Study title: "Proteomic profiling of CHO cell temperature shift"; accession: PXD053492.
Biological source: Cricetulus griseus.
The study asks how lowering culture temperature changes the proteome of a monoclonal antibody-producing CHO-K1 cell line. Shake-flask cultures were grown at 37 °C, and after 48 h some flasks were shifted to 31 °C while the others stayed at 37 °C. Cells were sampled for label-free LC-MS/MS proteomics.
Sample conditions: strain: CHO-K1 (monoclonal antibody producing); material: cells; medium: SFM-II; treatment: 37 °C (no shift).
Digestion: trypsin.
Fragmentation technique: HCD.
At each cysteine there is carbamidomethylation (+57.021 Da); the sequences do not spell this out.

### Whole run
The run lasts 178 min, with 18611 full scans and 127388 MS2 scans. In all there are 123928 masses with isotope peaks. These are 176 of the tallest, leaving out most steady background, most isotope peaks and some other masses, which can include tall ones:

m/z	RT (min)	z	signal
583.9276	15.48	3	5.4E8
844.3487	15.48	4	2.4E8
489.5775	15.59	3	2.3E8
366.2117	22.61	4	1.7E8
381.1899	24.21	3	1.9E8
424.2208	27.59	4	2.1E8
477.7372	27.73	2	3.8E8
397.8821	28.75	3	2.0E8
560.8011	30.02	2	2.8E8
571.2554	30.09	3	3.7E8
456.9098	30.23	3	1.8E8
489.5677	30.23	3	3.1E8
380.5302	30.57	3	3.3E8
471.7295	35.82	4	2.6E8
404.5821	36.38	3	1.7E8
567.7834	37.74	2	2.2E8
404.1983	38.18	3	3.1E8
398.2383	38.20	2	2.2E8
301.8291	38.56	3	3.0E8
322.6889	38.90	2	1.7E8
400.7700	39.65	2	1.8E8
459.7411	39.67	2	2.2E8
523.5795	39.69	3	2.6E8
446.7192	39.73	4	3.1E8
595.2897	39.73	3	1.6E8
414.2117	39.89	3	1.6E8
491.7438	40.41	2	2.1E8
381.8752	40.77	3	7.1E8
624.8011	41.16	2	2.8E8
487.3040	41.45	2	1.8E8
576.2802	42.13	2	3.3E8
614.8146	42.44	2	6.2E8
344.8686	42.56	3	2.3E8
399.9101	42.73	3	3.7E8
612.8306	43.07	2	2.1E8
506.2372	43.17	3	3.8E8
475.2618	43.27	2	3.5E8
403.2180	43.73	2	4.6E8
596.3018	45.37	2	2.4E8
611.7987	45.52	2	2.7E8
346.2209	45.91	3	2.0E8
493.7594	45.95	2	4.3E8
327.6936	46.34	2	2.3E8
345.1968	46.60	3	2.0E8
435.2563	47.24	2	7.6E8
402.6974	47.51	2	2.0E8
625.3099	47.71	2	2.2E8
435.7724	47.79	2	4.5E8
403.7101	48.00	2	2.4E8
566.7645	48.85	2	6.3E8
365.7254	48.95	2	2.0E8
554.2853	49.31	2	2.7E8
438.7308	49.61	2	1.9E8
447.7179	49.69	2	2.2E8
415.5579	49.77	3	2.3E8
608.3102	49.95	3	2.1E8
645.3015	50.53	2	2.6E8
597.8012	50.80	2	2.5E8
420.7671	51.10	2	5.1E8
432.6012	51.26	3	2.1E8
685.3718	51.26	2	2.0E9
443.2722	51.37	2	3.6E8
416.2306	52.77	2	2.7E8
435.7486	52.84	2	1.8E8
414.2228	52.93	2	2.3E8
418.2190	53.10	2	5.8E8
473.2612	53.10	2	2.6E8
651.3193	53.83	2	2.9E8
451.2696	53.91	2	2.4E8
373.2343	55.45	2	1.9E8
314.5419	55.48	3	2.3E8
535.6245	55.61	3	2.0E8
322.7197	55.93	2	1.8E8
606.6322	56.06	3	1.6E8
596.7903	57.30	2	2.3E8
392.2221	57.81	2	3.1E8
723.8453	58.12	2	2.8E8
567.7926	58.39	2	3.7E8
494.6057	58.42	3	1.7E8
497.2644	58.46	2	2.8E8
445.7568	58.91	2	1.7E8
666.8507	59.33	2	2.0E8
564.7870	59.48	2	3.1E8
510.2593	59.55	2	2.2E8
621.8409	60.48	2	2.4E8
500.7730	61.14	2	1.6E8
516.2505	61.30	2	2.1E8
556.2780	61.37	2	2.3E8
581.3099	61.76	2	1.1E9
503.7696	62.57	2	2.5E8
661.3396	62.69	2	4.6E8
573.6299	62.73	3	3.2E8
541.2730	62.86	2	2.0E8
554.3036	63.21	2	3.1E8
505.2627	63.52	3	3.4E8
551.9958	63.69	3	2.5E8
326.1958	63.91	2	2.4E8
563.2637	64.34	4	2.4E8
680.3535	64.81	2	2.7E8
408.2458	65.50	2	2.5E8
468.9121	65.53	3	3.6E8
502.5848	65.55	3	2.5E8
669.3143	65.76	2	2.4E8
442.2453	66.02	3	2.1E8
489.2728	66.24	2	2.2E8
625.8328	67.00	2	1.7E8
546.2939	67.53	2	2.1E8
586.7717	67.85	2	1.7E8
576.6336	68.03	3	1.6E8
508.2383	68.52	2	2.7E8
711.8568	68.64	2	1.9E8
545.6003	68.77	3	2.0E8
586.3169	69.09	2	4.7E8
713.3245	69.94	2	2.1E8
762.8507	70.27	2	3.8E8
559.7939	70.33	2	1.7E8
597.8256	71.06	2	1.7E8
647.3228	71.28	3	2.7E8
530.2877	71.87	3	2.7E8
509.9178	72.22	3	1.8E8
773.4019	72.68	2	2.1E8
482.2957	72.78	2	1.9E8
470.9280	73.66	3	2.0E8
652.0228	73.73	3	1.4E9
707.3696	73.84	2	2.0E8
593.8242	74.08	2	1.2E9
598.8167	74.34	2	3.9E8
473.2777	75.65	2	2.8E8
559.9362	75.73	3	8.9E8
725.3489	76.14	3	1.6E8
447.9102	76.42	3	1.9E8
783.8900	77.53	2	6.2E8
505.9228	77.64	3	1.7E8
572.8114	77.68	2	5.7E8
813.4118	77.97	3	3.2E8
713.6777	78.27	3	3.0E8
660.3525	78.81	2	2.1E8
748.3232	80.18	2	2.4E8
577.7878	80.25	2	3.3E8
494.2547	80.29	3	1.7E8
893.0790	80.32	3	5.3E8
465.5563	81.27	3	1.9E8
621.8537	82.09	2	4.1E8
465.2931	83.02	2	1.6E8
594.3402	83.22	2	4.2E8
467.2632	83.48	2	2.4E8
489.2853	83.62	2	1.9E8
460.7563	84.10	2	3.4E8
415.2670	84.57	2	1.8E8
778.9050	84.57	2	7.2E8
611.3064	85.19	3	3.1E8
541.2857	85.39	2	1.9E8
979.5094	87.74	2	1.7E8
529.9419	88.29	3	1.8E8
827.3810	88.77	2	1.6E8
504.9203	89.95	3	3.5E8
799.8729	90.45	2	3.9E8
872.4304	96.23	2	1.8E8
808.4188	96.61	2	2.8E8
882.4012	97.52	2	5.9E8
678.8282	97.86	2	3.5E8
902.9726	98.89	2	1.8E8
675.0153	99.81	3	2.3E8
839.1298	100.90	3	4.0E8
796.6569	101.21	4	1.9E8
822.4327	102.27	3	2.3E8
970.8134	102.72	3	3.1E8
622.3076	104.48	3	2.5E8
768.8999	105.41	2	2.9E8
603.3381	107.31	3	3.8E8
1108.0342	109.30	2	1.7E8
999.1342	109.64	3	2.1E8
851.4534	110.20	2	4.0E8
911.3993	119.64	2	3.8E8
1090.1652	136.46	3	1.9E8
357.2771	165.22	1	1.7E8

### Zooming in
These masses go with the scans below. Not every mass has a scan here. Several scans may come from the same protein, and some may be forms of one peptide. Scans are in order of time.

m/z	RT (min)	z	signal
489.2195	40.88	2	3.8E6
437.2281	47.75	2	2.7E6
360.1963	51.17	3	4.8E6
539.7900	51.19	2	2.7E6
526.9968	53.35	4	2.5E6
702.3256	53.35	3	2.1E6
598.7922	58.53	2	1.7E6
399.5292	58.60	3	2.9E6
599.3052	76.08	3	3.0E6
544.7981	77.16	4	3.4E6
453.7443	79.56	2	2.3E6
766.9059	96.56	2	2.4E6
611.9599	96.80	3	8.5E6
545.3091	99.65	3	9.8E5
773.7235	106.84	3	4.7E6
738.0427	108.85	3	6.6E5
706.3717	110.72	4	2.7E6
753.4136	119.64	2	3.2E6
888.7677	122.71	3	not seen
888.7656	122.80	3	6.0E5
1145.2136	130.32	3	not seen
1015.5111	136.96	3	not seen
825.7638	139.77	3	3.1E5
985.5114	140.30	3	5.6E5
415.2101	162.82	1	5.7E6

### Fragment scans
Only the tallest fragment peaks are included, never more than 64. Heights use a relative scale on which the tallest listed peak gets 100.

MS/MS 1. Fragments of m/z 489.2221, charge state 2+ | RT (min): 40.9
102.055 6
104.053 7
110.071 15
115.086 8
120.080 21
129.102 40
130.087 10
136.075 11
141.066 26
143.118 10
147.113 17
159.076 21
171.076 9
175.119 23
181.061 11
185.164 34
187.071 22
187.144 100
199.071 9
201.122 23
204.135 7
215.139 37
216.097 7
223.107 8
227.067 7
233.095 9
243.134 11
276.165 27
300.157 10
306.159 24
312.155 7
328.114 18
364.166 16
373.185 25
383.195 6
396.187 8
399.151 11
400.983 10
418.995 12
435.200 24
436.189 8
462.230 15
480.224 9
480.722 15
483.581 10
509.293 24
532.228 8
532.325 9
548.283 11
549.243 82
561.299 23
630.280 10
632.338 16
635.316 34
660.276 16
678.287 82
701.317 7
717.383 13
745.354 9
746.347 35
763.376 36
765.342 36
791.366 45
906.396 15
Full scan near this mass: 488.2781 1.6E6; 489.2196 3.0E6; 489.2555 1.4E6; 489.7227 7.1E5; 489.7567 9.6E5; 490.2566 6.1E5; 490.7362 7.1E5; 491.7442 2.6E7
Ranked matches:
* ADLENEMR	99%
Interpreted peaks: E immonium = 102.06, M immonium = 104.05, a2 = 159.08, y1 = 175.12, b2 = 187.07, b3 = 300.16, y2 = 306.16, y6²⁺ = 396.19, y3 = 435.20, y4 = 549.24, y5-H2O = 660.28, y5 = 678.29, y6 = 791.37, y7 = 906.40
Likely interfering peptide: TLQSLACGK (2+, m/z 489.25): y1 = 147.11, y2 = 204.14, b2 = 215.14, y3 = 364.17, y5 = 548.28, y6 = 635.32, y7 = 763.38

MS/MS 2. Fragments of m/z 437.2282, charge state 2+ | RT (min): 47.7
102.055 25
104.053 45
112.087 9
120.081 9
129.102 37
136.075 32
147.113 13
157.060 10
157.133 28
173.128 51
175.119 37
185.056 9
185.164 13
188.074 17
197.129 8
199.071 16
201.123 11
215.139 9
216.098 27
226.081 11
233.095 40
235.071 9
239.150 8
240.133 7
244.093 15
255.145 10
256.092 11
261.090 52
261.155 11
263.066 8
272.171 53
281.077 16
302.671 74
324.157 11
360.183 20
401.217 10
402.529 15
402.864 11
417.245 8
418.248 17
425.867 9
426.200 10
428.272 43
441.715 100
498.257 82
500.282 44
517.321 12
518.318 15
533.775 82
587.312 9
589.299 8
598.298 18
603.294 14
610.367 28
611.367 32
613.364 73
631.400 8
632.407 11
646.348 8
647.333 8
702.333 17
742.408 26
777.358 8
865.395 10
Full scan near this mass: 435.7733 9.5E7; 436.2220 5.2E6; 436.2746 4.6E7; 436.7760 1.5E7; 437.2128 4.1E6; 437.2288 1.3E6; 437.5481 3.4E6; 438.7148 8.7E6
Ranked matches:
* MEIVEPR	99%
Interpreted peaks: E immonium = 102.06, M immonium = 104.05, R-NH3 immonium = 112.09, y1 = 175.12, a2 = 233.10, y2-NH3 = 255.15, b2 = 261.09, y2 = 272.17, y3 = 401.22, y4 = 500.28, y5 = 613.36, y6 = 742.41

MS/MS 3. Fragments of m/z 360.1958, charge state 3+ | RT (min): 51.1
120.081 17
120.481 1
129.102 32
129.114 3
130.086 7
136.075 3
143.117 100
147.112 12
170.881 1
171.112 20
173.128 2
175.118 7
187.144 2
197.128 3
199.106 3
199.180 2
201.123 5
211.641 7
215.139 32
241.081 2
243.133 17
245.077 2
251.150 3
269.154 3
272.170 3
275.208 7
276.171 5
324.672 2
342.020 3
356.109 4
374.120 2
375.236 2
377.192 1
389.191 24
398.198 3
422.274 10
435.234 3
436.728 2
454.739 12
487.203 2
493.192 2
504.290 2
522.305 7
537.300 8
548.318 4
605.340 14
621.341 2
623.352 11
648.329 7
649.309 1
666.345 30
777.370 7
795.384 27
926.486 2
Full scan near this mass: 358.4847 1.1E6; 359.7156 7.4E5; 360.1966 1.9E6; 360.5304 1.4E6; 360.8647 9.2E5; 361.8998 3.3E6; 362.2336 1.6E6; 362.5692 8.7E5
Ranked matches:
* GLLEEDFKK	99%
Interpreted peaks: F immonium = 120.08, y1-H2O = 129.10, y1-NH3 = 130.09, a2 = 143.12, y1 = 147.11, b2 = 171.11, y3²⁺ = 211.64, internal LE-CO = 215.14, internal LE = 243.13, internal ED = 245.08, y4²⁺ = 269.15, y2 = 275.21, internal FK = 276.17, y5-H2O²⁺ = 324.67, internal EED-H2O = 356.11, internal EED = 374.12, y6-H2O²⁺ = 389.19, y6²⁺ = 398.20, y3 = 422.27, y7²⁺ = 454.74, internal LEED = 487.20, y4 = 537.30, y5-H2O = 648.33, y5-NH3 = 649.31, y5 = 666.35, y6-H2O = 777.37, y6 = 795.38

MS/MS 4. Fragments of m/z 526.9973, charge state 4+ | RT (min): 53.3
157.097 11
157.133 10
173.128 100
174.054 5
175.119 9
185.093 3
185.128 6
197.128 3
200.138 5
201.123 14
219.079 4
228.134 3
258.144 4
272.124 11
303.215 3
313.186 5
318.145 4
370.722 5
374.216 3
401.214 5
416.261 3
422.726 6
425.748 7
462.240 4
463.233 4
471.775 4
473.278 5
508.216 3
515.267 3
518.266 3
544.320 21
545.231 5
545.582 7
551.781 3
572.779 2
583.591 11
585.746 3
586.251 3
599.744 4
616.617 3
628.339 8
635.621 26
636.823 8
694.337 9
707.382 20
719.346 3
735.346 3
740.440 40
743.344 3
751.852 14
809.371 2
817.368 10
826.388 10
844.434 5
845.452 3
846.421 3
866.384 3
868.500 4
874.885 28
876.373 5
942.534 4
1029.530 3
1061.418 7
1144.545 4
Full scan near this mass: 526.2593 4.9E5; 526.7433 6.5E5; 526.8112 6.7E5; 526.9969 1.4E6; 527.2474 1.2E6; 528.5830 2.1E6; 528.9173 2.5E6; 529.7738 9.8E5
Ranked matches:
* SLGVDMDDKDNAHYAVQAR	99%
Interpreted peaks: internal GV = 157.10, a2 = 173.13, y1 = 175.12, internal VQ-CO = 200.14, b2 = 201.12, internal VQ = 228.13, b3 = 258.14, internal GVD = 272.12, y3 = 374.22, y7²⁺ = 422.73, y12³⁺ = 463.23, y4 = 473.28, y9²⁺ = 515.27, y5 = 544.32, y10²⁺ = 572.78, y15³⁺ = 583.59, y16³⁺ = 616.62, y17³⁺ = 635.62, y11²⁺ = 636.82, y12²⁺ = 694.34, y6 = 707.38, y13-NH3²⁺ = 743.34, y13²⁺ = 751.85, y14²⁺ = 817.37, y7 = 844.43, b16²⁺ = 866.38, y15²⁺ = 874.89, y9 = 1029.53, y10 = 1144.55

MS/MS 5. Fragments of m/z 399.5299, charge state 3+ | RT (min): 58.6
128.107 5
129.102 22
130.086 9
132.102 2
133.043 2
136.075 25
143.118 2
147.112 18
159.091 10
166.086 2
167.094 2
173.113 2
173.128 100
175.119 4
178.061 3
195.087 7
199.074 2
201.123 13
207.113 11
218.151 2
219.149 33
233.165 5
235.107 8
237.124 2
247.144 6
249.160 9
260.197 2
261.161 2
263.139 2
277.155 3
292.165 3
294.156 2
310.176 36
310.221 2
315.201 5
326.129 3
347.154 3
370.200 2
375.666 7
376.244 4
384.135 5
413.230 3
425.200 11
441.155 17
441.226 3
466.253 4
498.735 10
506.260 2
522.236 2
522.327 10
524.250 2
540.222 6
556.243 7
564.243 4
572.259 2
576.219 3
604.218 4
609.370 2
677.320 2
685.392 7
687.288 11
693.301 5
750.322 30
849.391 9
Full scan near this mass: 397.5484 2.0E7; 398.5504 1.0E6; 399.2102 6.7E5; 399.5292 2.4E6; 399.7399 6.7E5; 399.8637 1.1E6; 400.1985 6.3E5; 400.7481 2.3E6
Ranked matches:
* SLFVGHMDYK	99%
Interpreted peaks: y1-H2O = 129.10, y1-NH3 = 130.09, Y immonium = 136.08, y1 = 147.11, internal GH-CO = 167.09, a2 = 173.13, internal GH = 195.09, b2 = 201.12, internal FV-CO = 219.15, internal LF-CO = 233.17, internal FV = 247.14, internal LF = 261.16, y2-H2O = 292.17, internal VGH = 294.16, y2 = 310.18, internal GHM = 326.13, y5²⁺ = 347.15, y6²⁺ = 375.67, internal HMD = 384.14, y3 = 425.20, internal GHMD = 441.16, internal FVGH = 441.23, y8²⁺ = 498.74, y4 = 556.24, y5 = 693.30, y6 = 750.32, y7 = 849.39

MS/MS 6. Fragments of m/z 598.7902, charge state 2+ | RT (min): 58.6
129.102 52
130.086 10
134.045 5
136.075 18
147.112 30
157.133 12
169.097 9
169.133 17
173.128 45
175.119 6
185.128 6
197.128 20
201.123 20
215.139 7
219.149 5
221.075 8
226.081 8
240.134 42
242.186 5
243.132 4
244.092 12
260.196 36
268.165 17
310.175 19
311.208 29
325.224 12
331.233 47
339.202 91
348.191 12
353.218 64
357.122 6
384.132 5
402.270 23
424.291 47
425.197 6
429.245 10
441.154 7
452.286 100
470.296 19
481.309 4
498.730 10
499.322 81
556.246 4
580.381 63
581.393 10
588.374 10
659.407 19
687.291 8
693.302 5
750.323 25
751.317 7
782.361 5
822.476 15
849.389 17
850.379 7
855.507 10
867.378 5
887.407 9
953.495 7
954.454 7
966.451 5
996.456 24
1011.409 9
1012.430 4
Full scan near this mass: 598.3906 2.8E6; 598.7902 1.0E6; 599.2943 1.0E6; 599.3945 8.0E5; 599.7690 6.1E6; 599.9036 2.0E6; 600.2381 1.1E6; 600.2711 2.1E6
Same neutral mass as scan 5, in a different charge state and at about the same time. Shared peaks include scan 5's y1, y2, y3, y4, y5, y6, y7 and y8²⁺.
Ranked matches:
* SLFVGHMDYK	99%
Interpreted peaks: y1-H2O = 129.10, y1-NH3 = 130.09, Y immonium = 136.08, y1 = 147.11, a2 = 173.13, b2 = 201.12, y2 = 310.18, b3 = 348.19, internal HMD = 384.13, y3 = 425.20, b4-H2O = 429.25, internal GHMD = 441.15, y8²⁺ = 498.73, y4 = 556.25, y5 = 693.30, y6 = 750.32, y7 = 849.39, b8 = 887.41, y8 = 996.46

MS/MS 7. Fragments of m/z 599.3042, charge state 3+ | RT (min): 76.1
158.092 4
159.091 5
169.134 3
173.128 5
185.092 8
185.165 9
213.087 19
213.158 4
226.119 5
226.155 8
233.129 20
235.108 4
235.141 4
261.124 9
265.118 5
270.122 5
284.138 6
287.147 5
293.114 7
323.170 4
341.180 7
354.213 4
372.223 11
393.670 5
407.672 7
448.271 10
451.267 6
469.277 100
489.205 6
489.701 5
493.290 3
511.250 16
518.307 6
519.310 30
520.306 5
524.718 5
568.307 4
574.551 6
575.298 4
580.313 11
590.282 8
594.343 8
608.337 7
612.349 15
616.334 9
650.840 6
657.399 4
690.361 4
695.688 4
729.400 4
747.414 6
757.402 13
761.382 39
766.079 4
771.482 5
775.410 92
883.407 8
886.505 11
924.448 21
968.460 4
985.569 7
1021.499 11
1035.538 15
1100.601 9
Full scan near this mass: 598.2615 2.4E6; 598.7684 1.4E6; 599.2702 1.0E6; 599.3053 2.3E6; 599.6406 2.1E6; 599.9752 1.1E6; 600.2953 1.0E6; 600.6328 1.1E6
Ranked matches:
* KPWLSYPYYEPPQK	99%
Interpreted peaks: W immonium = 159.09, internal PQ = 226.12, b2 = 226.16, internal YP-CO = 233.13, y4²⁺ = 235.14, internal YP = 261.12, internal YE-CO = 265.12, internal PW = 284.14, internal YE = 293.11, internal PPQ = 323.17, y3-H2O = 354.21, y3 = 372.22, y4-H2O = 451.27, y4 = 469.28, y8²⁺ = 511.25, y5-H2O = 580.31, b5-H2O = 594.34, b5 = 612.35, a6 = 747.41, b6-H2O = 757.40, y6 = 761.38, b6 = 775.41, y7 = 924.45, y8 = 1021.50, b8 = 1035.54

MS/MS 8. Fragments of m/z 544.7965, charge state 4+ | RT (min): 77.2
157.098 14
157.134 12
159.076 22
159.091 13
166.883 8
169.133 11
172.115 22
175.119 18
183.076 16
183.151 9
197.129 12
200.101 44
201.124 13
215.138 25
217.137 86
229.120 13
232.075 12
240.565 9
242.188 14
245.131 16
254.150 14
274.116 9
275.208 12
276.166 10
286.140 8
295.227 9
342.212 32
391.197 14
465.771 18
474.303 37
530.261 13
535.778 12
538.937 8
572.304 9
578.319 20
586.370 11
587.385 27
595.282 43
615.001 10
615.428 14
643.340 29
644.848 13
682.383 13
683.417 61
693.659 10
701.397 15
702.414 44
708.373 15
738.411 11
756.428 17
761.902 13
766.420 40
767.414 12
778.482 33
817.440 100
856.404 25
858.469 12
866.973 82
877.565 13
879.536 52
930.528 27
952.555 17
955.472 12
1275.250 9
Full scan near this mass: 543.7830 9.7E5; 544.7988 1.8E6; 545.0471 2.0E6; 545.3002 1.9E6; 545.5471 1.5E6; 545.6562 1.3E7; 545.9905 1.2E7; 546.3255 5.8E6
Ranked matches:
* MLAQPLKDSDAEVYNIIKK	90%
Interpreted peaks: a2 = 217.14, b2 = 245.13, y2 = 275.21, internal YNI = 391.20, y15³⁺ = 578.32, y5 = 615.43, y18³⁺ = 682.38, y13²⁺ = 761.90, y6 = 778.48, y15-NH3²⁺ = 858.47, y15²⁺ = 866.97, y7 = 877.57
Likely interfering peptide: TKDGQILPVPNVVVR (3+, m/z 545.66): y1 = 175.12, b5 = 530.26, y5 = 586.37, b6 = 643.34, y6 = 683.42, b7 = 756.43, y8 = 879.54

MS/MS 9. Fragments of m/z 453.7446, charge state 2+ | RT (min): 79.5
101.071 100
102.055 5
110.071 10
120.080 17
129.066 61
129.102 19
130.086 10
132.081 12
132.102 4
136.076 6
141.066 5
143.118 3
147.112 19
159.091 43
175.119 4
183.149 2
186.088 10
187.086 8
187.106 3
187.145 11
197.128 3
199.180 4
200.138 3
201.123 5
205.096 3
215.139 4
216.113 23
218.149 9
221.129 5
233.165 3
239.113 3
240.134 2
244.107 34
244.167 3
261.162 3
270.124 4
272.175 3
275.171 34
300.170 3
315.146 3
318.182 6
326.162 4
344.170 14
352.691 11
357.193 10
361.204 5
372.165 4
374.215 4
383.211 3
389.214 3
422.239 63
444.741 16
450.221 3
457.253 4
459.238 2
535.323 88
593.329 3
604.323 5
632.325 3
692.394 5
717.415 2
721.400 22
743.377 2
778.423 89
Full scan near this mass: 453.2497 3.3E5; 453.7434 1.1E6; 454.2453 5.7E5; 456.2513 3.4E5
Ranked matches:
* GAGWLFGAK	99%
Interpreted peaks: a2 = 101.07, F immonium = 120.08, b2 = 129.07, y1-H2O = 129.10, y1-NH3 = 130.09, y1 = 147.11, W immonium = 159.09, b3 = 186.09, y2-H2O = 200.14, y2-NH3 = 201.12, internal FG = 205.10, internal GW-CO = 216.11, y2 = 218.15, internal GW = 244.11, internal WL-CO = 272.18, y3 = 275.17, internal WL = 300.17, internal AGW = 315.15, internal LFG = 318.18, a4 = 344.17, y6-NH3²⁺ = 352.69, internal GWL = 357.19, y6²⁺ = 361.20, b4 = 372.17, y4 = 422.24, precursor-H2O²⁺ = 444.74, y5 = 535.32, y6 = 721.40, y7 = 778.42

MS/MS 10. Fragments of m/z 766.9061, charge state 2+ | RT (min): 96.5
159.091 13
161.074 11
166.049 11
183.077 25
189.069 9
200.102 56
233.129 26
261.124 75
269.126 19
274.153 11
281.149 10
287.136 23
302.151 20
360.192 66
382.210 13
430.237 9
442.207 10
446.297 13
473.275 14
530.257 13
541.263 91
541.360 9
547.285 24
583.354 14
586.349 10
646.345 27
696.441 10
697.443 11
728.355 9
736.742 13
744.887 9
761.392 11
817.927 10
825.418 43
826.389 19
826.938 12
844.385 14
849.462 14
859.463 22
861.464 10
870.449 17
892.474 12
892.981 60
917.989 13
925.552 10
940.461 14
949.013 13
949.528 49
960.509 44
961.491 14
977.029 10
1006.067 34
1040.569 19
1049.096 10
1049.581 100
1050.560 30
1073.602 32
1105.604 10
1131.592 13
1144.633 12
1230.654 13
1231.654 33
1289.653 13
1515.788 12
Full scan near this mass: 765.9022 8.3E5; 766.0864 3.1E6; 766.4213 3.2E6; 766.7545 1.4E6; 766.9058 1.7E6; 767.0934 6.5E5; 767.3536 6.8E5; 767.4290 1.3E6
Ranked matches:
* GMLSALTNVVQNTGK	99%
Interpreted peaks: a2 = 161.07, b2 = 189.07, a3 = 274.15, b3 = 302.15, y8²⁺ = 430.24, b5-H2O = 442.21, y5-NH3 = 530.26, y5 = 547.29, y6 = 646.35, y8 = 859.46, b9-NH3 = 870.45, y9 = 960.51, y10 = 1073.60, y11 = 1144.63, y12 = 1231.65
Likely interfering peptide: AQSLLSTDREASIDILHSIVK (3+, m/z 766.09): b2 = 200.10, b3 = 287.14, y4 = 446.30, y5 = 583.35, y6 = 696.44

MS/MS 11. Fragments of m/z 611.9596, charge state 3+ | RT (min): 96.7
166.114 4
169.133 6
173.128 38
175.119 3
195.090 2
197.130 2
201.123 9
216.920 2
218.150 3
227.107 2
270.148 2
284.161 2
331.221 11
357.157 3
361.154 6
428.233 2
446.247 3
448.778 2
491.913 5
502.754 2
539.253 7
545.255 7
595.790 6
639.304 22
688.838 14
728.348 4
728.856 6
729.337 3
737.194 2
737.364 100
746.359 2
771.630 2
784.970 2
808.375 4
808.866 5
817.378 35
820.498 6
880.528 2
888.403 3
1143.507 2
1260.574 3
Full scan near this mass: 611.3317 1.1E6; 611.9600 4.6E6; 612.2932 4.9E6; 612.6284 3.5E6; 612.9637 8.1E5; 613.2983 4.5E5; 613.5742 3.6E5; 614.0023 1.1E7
Ranked matches:
* SLCPVSWVSAWDDRR	99%
Interpreted peaks: y2²⁺ = 166.11, internal PV-CO = 169.13, a2 = 173.13, y1 = 175.12, internal PV = 197.13, b2 = 201.12, internal PVS = 284.16, y2 = 331.22, internal CPV = 357.16, b3 = 361.15, y3-H2O = 428.23, y3 = 446.25, y12³⁺ = 491.91, y8²⁺ = 502.75, y13³⁺ = 545.26, y9²⁺ = 595.79, y10²⁺ = 639.30, y11²⁺ = 688.84, y12-NH3²⁺ = 728.86, y5-H2O = 729.34, y12²⁺ = 737.36, y13-H2O²⁺ = 808.38, y13-NH3²⁺ = 808.87, y13²⁺ = 817.38, y7-NH3 = 888.40, y10-NH3 = 1260.57

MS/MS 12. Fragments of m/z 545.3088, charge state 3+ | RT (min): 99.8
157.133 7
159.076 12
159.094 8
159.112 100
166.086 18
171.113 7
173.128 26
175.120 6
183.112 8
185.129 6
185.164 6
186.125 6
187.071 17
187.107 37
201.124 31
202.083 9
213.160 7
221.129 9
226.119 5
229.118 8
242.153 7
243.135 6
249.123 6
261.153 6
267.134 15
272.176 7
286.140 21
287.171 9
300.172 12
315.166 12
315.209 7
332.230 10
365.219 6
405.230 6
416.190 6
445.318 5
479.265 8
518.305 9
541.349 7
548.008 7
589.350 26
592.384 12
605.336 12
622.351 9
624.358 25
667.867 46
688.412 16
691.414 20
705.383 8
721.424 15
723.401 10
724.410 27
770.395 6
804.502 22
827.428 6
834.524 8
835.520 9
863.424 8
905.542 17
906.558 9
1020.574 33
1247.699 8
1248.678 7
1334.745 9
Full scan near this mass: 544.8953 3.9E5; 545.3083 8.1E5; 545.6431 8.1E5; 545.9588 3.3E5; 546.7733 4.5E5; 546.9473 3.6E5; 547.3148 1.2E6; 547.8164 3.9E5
Ranked matches:
* SVLSGGLDALEFIGKK	85%
* SVISGGLDALEFIGKK	15%
The sequence fits with Ile and with Leu.
Interpreted peaks, assuming the first: internal AL-CO = 157.13, internal DA-CO = 159.08, a2 = 159.11, internal GL = 171.11, internal LS-CO = 173.13, internal LS-H2O = 183.11, internal AL = 185.13, internal VL-CO = 185.16, internal GK = 186.13, internal DA = 187.07, b2 = 187.11, internal LS = 201.12, internal SGG = 202.08, internal VL = 213.16, internal LD = 229.12, internal LE = 243.14, internal GLD = 286.14, internal LSGG = 315.17, y3 = 332.23, y4 = 445.32, y5 = 592.38, y12²⁺ = 624.36, y13²⁺ = 667.87, y6 = 721.42, y14²⁺ = 724.41, y7 = 834.52, y8 = 905.54, y9 = 1020.57, y12 = 1247.70, y13 = 1334.75

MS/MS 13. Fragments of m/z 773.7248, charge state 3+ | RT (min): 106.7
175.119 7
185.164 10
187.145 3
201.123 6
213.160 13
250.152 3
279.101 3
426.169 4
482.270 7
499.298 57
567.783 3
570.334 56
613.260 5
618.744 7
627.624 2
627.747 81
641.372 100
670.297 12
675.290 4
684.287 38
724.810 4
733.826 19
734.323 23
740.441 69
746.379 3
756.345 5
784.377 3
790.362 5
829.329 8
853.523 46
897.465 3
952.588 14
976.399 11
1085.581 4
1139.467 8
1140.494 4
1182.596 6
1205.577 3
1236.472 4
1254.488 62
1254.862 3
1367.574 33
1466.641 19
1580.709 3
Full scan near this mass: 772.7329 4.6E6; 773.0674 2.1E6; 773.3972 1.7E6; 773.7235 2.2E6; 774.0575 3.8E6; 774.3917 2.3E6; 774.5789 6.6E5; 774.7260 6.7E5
Ranked matches:
* TGSETHSEFYDIVLVAAPLNR	99%
Interpreted peaks: y1 = 175.12, internal IV-CO = 185.16, internal IV = 213.16, y4²⁺ = 250.15, internal FYD = 426.17, y4-NH3 = 482.27, y4 = 499.30, y5 = 570.33, b6 = 613.26, b11-H2O²⁺ = 618.74, b11²⁺ = 627.75, y6 = 641.37, b12-H2O²⁺ = 675.29, b12²⁺ = 684.29, b13²⁺ = 733.83, b13²⁺ 13C = 734.32, y7 = 740.44, b14²⁺ = 790.36, b8 = 829.33, y8 = 853.52, y9 = 952.59, b9 = 976.40, b10 = 1139.47, b11-H2O = 1236.47, b11 = 1254.49, b12 = 1367.57, b13 = 1466.64

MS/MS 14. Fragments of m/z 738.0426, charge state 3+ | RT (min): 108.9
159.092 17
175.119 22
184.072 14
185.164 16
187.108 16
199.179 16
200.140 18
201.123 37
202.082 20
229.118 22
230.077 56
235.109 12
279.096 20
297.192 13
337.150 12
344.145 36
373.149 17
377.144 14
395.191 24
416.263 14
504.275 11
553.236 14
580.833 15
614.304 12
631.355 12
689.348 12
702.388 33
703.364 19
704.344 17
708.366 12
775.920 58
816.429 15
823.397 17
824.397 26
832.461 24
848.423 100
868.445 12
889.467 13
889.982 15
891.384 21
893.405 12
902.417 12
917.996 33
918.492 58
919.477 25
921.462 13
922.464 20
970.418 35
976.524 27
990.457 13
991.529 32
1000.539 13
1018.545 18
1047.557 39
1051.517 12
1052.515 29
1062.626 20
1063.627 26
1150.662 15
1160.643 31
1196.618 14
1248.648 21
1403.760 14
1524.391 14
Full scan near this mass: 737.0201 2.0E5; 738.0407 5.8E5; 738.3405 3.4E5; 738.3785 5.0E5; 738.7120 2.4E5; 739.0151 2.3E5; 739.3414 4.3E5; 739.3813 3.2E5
Ranked matches:
* NDFGNLFGSVIAKPFSSGTPR with an M+1 precursor	95%
Interpreted peaks: y1 = 175.12, a2 = 202.08, b2 = 230.08, internal AKP = 297.19, b3 = 377.14, y11²⁺ = 580.83, y14²⁺ = 702.39, y15²⁺ = 775.92, y16²⁺ = 832.46, y8 = 848.42, y18²⁺ = 918.00, y18²⁺ 13C = 918.49, y9 = 976.52, y19²⁺ = 991.53, y10 = 1047.56, y11 = 1160.64, y14 = 1403.76

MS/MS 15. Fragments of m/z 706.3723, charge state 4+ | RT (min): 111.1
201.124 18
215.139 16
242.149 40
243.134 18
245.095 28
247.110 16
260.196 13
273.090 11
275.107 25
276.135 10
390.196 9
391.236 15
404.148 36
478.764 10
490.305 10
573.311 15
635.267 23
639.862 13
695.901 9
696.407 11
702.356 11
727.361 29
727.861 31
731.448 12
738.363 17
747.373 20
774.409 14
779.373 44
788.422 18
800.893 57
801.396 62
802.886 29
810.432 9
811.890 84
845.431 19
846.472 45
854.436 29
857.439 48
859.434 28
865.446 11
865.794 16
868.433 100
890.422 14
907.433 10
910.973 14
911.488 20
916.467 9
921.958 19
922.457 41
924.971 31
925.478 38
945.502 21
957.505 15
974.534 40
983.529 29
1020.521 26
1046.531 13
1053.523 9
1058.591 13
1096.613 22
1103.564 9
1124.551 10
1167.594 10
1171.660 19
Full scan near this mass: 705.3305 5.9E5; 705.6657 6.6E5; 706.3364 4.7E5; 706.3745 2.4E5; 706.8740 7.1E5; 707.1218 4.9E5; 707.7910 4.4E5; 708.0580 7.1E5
Ranked matches:
* EVADEVTRPRPAGDELLQDIQVMLK	90%
Interpreted peaks: a2 = 201.12, y2 = 260.20, y3 = 391.24, y8-H2O²⁺ = 478.76, y4 = 490.31, y6 = 731.45, b14-H2O²⁺ = 738.36, b14²⁺ = 747.37, b15-H2O²⁺ = 802.89, b15²⁺ = 811.89, y7 = 846.47, b16-H2O²⁺ = 859.43, y23³⁺ = 865.45, b16²⁺ = 868.43, b17-NH3²⁺ = 916.47, b17²⁺ = 924.97, b17²⁺ 13C = 925.48, y8-NH3 = 957.51, y8 = 974.53

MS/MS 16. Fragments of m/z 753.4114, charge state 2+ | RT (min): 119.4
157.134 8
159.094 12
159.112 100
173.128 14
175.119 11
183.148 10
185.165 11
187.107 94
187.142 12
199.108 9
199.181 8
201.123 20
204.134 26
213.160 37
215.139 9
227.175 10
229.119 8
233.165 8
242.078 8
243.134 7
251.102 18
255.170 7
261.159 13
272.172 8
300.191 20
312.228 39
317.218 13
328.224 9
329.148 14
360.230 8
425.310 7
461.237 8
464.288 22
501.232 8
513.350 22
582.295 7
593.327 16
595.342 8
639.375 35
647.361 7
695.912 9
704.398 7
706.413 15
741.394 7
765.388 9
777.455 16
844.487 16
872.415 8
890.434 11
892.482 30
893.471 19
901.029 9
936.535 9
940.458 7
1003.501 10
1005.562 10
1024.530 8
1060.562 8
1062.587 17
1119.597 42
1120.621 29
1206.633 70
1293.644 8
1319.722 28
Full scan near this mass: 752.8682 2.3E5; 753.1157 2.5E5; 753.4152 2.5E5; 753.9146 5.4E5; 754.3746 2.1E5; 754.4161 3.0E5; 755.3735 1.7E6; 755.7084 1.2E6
Compared with scan 12, this peptide measures about 128.10 Da lighter. The peaks in common include scan 12's b2. Moved by the same mass: scan 12's y3 to 204.13 (y2 here), y4 to 317.22 (y3 here), y5 to 464.29 (y4 here), y6 to 593.33 (y5 here), y7 to 706.41 (y6 here).
Ranked matches:
* SVLSGGLDALEFIGK	85%
* SVISGGLDALEFIGK	15%
The sequence fits with Ile and with Leu.
Interpreted peaks, assuming the first: a2 = 159.11, internal LS-CO = 173.13, internal VL-CO = 185.17, b2 = 187.11, internal LS = 201.12, y2 = 204.13, internal VL = 213.16, internal LE-CO = 215.14, internal LD = 229.12, internal FI-CO = 233.17, internal LE = 243.13, internal FI = 261.16, b3 = 300.19, y3 = 317.22, internal ALEF = 461.24, y4 = 464.29, y5 = 593.33, y6 = 706.41, y7 = 777.46, y8 = 892.48, y9 = 1005.56, b11-H2O = 1024.53, y10 = 1062.59, y11 = 1119.60, y12 = 1206.63, y13 = 1319.72

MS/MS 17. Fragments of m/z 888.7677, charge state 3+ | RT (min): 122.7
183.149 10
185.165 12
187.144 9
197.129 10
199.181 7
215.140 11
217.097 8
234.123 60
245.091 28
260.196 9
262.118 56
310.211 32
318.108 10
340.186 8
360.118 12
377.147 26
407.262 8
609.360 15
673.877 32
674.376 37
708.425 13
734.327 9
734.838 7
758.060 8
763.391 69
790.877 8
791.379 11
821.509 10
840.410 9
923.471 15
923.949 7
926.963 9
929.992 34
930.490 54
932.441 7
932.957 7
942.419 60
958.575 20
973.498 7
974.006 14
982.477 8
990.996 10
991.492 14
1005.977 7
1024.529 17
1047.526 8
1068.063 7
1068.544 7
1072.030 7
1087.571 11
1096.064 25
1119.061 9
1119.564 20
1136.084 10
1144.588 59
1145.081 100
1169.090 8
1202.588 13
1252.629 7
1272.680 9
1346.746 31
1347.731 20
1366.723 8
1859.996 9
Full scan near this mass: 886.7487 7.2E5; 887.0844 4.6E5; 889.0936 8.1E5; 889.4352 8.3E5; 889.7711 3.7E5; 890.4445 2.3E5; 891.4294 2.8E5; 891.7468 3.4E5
Ranked matches:
* NFDPPIEEFNDPYQHLVTTFIK	99%
Interpreted peaks: a2 = 234.12, b2-NH3 = 245.09, y2 = 260.20, b2 = 262.12, internal PIE = 340.19, b3-NH3 = 360.12, b3 = 377.15, y3 = 407.26, y5 = 609.36, y11²⁺ = 673.88, y11²⁺ 13C = 674.38, y6 = 708.43, y19³⁺ = 763.39, y7 = 821.51, b8 = 942.42, y8 = 958.58, y16-NH3²⁺ = 982.48, y16²⁺ = 991.00, y16²⁺ 13C = 991.49, y17²⁺ = 1047.53, y18²⁺ = 1096.06, y19-NH3²⁺ = 1136.08, y19²⁺ = 1144.59, y19²⁺ 13C = 1145.08, y11 = 1346.75

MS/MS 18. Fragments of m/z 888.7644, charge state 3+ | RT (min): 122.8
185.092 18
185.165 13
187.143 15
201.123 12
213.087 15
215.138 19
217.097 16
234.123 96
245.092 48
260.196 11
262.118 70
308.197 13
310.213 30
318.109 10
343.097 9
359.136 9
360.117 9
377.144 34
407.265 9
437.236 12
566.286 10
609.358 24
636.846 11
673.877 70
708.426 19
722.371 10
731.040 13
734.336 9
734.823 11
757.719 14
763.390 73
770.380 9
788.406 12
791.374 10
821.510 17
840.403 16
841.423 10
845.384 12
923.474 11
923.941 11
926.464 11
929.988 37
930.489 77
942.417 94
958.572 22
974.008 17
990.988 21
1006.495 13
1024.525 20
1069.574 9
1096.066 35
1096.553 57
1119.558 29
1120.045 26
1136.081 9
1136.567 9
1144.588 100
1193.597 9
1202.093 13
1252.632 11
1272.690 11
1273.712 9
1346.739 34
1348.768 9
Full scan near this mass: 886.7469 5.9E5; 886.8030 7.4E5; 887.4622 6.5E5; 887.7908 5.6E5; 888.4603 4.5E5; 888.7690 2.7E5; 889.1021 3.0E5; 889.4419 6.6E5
The same precursor as scan 17 and at about the same time. Recurring here: that scan's y7, y8, y11, y11²⁺, y16²⁺, y18²⁺, y19²⁺ and y19³⁺.
Ranked matches:
* NFDPPIEEFNDPYQHLVTTFIK	99%
Interpreted peaks: internal DP-CO = 185.09, internal VT = 201.12, internal DP = 213.09, a2 = 234.12, b2-NH3 = 245.09, y2 = 260.20, b2 = 262.12, internal PPI = 308.20, b3-H2O = 359.14, b3-NH3 = 360.12, b3 = 377.14, y3 = 407.27, internal PPIE = 437.24, y5 = 609.36, y11²⁺ = 673.88, y6 = 708.43, y19³⁺ = 763.39, y13²⁺ = 788.41, y7 = 821.51, y15²⁺ = 926.46, b8 = 942.42, y8 = 958.57, y16²⁺ = 990.99, y18²⁺ = 1096.07, y19-NH3²⁺ = 1136.08, y19²⁺ = 1144.59, y20²⁺ = 1202.09, y11 = 1346.74

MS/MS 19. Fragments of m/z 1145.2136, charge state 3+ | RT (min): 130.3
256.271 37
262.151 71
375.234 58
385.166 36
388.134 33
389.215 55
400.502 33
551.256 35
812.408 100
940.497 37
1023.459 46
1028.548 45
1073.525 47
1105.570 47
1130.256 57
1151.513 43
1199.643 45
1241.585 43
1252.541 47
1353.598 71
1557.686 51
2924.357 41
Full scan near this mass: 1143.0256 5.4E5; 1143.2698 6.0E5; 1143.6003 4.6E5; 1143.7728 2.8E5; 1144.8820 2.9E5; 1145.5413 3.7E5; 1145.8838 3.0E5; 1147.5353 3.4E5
Ranked matches:
* LFQVSTLDAALSGNLSGAEGFTTQEDQEM[Oxidation]LSR with an M+2 precursor	85%
Interpreted peaks: y2 = 262.15, y3 = 375.23, b3 = 389.22, y8 = 1023.46, b10-H2O = 1028.55, y9 = 1151.51, y10 = 1252.54, y11 = 1353.60, y13 = 1557.69

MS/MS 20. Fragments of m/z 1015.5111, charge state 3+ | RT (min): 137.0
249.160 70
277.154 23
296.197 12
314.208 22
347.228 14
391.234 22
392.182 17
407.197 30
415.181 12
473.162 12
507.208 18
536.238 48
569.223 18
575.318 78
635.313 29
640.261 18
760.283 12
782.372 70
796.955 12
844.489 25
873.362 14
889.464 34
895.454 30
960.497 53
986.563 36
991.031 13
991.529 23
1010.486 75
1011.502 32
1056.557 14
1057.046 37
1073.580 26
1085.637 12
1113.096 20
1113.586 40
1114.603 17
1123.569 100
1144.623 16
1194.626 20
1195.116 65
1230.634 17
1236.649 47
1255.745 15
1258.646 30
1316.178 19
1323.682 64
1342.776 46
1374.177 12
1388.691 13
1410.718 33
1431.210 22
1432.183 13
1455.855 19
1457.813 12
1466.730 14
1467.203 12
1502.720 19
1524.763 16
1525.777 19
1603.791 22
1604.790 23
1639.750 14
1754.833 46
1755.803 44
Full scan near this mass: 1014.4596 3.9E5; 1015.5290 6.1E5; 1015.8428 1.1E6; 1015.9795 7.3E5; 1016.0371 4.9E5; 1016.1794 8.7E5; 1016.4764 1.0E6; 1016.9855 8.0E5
Ranked matches:
* IADDNGAYLMADMAHISGLVAAGVIPSPFK	99%
Interpreted peaks: y2-NH3 = 277.15, y3 = 391.23, b4 = 415.18, b6-NH3 = 569.22, y5 = 575.32, b7-NH3 = 640.26, y16²⁺ = 796.96, y8 = 844.49, y10 = 986.56, y20²⁺ = 991.03, y20²⁺ 13C = 991.53, y21²⁺ = 1056.56, y11 = 1085.64, y22²⁺ = 1113.10, y23²⁺ = 1194.63, y13 = 1255.75, y25²⁺ = 1258.65, y14 = 1342.78, y15 = 1455.86
Likely interfering peptide: LYDDNSSLLDIFVEMEK (2+, m/z 1015.98): b3 = 392.18, y3 = 407.20, b4 = 507.21, y4 = 536.24, y6 = 782.37, y7 = 895.45, y8 = 1010.49, y9 = 1123.57, y10 = 1236.65, y11 = 1323.68, y12 = 1410.72, y13 = 1524.76, b15 = 1755.80

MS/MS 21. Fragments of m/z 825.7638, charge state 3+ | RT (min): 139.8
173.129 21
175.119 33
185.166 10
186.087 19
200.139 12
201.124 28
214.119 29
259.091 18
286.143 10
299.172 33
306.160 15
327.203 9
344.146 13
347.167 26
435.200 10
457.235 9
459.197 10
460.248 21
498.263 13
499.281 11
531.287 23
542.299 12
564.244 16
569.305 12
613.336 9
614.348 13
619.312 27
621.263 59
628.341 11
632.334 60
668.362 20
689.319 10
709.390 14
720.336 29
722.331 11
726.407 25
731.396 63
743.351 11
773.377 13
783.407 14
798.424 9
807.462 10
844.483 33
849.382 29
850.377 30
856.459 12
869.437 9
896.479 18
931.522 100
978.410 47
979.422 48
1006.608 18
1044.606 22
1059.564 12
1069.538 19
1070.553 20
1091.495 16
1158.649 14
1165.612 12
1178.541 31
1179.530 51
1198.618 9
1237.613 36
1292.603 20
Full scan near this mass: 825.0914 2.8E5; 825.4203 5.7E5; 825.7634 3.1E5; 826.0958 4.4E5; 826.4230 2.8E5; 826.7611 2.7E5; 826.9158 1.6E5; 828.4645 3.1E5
Ranked matches:
* NALQAAVDLYEENLSLVTALGDR	99%
Interpreted peaks: y1 = 175.12, b2 = 186.09, b3 = 299.17, y3 = 347.17, y4 = 460.25, b5 = 498.26, y5 = 531.29, b6 = 569.31, y6 = 632.33, b7 = 668.36, y7 = 731.40, b8 = 783.41, y8 = 844.48, b9 = 896.48, y9 = 931.52, y10 = 1044.61, b10 = 1059.56, y11 = 1158.65
Likely interfering peptide: VNINTALVEDIISLEEVGEEMR (3+, m/z 825.09): b2 = 214.12, y2 = 306.16, b3 = 327.20, y3 = 435.20, y4 = 564.24, y5 = 621.26, y6 = 720.34, y7 = 849.38, y10 = 1178.54

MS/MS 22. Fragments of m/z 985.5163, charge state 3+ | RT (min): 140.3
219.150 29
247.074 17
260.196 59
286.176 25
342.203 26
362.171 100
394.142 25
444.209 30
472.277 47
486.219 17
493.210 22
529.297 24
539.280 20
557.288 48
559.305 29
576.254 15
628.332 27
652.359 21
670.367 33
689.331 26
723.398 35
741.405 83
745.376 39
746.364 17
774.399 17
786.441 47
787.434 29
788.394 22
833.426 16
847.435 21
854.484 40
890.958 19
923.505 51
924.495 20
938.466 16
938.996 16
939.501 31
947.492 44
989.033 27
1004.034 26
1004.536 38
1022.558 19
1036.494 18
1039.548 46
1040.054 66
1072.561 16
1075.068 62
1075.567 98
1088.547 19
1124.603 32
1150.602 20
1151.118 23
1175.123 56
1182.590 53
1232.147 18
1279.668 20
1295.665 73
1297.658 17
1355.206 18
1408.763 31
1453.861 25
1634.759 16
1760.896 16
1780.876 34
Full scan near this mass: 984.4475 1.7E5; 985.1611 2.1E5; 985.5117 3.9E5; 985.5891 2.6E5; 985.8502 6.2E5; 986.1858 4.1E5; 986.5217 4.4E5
Ranked matches:
* VFDMLTVAALIDEQILCVHGGLSPDIK	99%
Interpreted peaks: a2 = 219.15, internal DM = 247.07, y2 = 260.20, internal LID = 342.20, b3 = 362.17, internal FDM = 394.14, y4 = 472.28, internal IDEQ = 486.22, b4 = 493.21, y5 = 559.31, b6-H2O = 689.33, y8 = 786.44, b7-H2O = 788.39, y15²⁺ = 833.43, y16²⁺ = 890.96, y9 = 923.51, y17²⁺ = 947.49, y18²⁺ = 1004.03, y10-H2O = 1004.54, y10 = 1022.56, y19²⁺ = 1039.55, y19²⁺ 13C = 1040.05, y20²⁺ = 1075.07, y20²⁺ 13C = 1075.57, y21²⁺ = 1124.60, y22²⁺ = 1175.12, y11 = 1182.59, y12 = 1295.67, y13 = 1408.76, y16 = 1780.88

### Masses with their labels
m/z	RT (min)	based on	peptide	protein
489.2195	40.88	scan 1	ADLENEMR	Gtpbp4
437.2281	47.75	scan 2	MEIVEPR	Gtpbp4
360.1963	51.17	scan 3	GLLEEDFKK	Serine hydroxymethyltransferase (A0A8C2MT29)
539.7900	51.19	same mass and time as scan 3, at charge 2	GLLEEDFKK	Serine hydroxymethyltransferase (A0A8C2MT29)
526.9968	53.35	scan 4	SLGVDMDDKDNAHYAVQAR	Gtpbp4
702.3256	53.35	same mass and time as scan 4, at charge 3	SLGVDMDDKDNAHYAVQAR	Gtpbp4
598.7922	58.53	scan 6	SLFVGHMDYK	Gtpbp4
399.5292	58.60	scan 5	SLFVGHMDYK	Gtpbp4
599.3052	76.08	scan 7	KPWLSYPYYEPPQK	Pcyox1
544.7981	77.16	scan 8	MLAQPLKDSDAEVYNIIKK	Serine hydroxymethyltransferase (A0A8C2MT29)
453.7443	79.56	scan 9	GAGWLFGAK	Ppp6c
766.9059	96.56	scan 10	GMLSALTNVVQNTGK	Protein Noxp20-like protein (A0A061IKC7)
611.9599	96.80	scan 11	SLCPVSWVSAWDDRR	Cytochrome c oxidase subunit (A0A8C2QIW9)
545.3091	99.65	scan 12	SVLSGGLDALEFIGKK	Protein Noxp20-like protein (A0A061IKC7)
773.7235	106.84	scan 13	TGSETHSEFYDIVLVAAPLNR	Pcyox1
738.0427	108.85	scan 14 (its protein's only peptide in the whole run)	NDFGNLFGSVIAKPFSSGTPR with an M+1 precursor	Zc3h7a (rests on one peptide)
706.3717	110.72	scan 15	EVADEVTRPRPAGDELLQDIQVMLK	Mcm5
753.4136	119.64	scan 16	SVLSGGLDALEFIGK	Protein Noxp20-like protein (A0A061IKC7)
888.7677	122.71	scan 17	NFDPPIEEFNDPYQHLVTTFIK	Pcyox1
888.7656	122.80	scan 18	NFDPPIEEFNDPYQHLVTTFIK	Pcyox1
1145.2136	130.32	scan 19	LFQVSTLDAALSGNLSGAEGFTTQEDQEM[Oxidation]LSR with an M+2 precursor	Mcm5
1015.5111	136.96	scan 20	IADDNGAYLMADMAHISGLVAAGVIPSPFK	Serine hydroxymethyltransferase (A0A8C2MT29)
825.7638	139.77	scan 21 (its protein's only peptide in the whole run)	NALQAAVDLYEENLSLVTALGDR	Gpsm2 (rests on one peptide)
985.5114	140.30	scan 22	VFDMLTVAALIDEQILCVHGGLSPDIK	Ppp6c
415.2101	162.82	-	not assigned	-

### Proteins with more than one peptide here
- Scans 1, 2, 4, 5 and 6: 4 peptides of Nucleolar GTP-binding protein 1 (Gtpbp4, G3GR93). These scans cover residues 204-213, 388-394 and 518-544 of its 634 residues.
- Scans 3, 8 and 20: 3 peptides of Serine hydroxymethyltransferase (A0A8C2MT29). These scans cover residues 16-34, 212-241 and 407-415 of its 479 residues.
- Scans 7, 13, 17 and 18: 3 peptides of Prenylcysteine oxidase 1 (Pcyox1, G3HXK8). These scans cover residues 299-319, 328-349 and 431-444 of its 505 residues.
- Scans 9 and 22: 2 peptides of Serine/threonine-protein phosphatase (Ppp6c, A0A3L7HC66). These scans cover residues 145-171 and 211-219 of its 305 residues.
- Scans 10, 12 and 16: 3 peptides of Protein Noxp20-like protein (H671_1g2465, A0A061IKC7). These scans cover residues 249-279 of its 610 residues.
- Scans 15 and 19: 2 peptides of DNA replication licensing factor MCM5 (Mcm5, A0A9J7FTT2). These scans cover residues 140-164 and 678-709 of its 769 residues.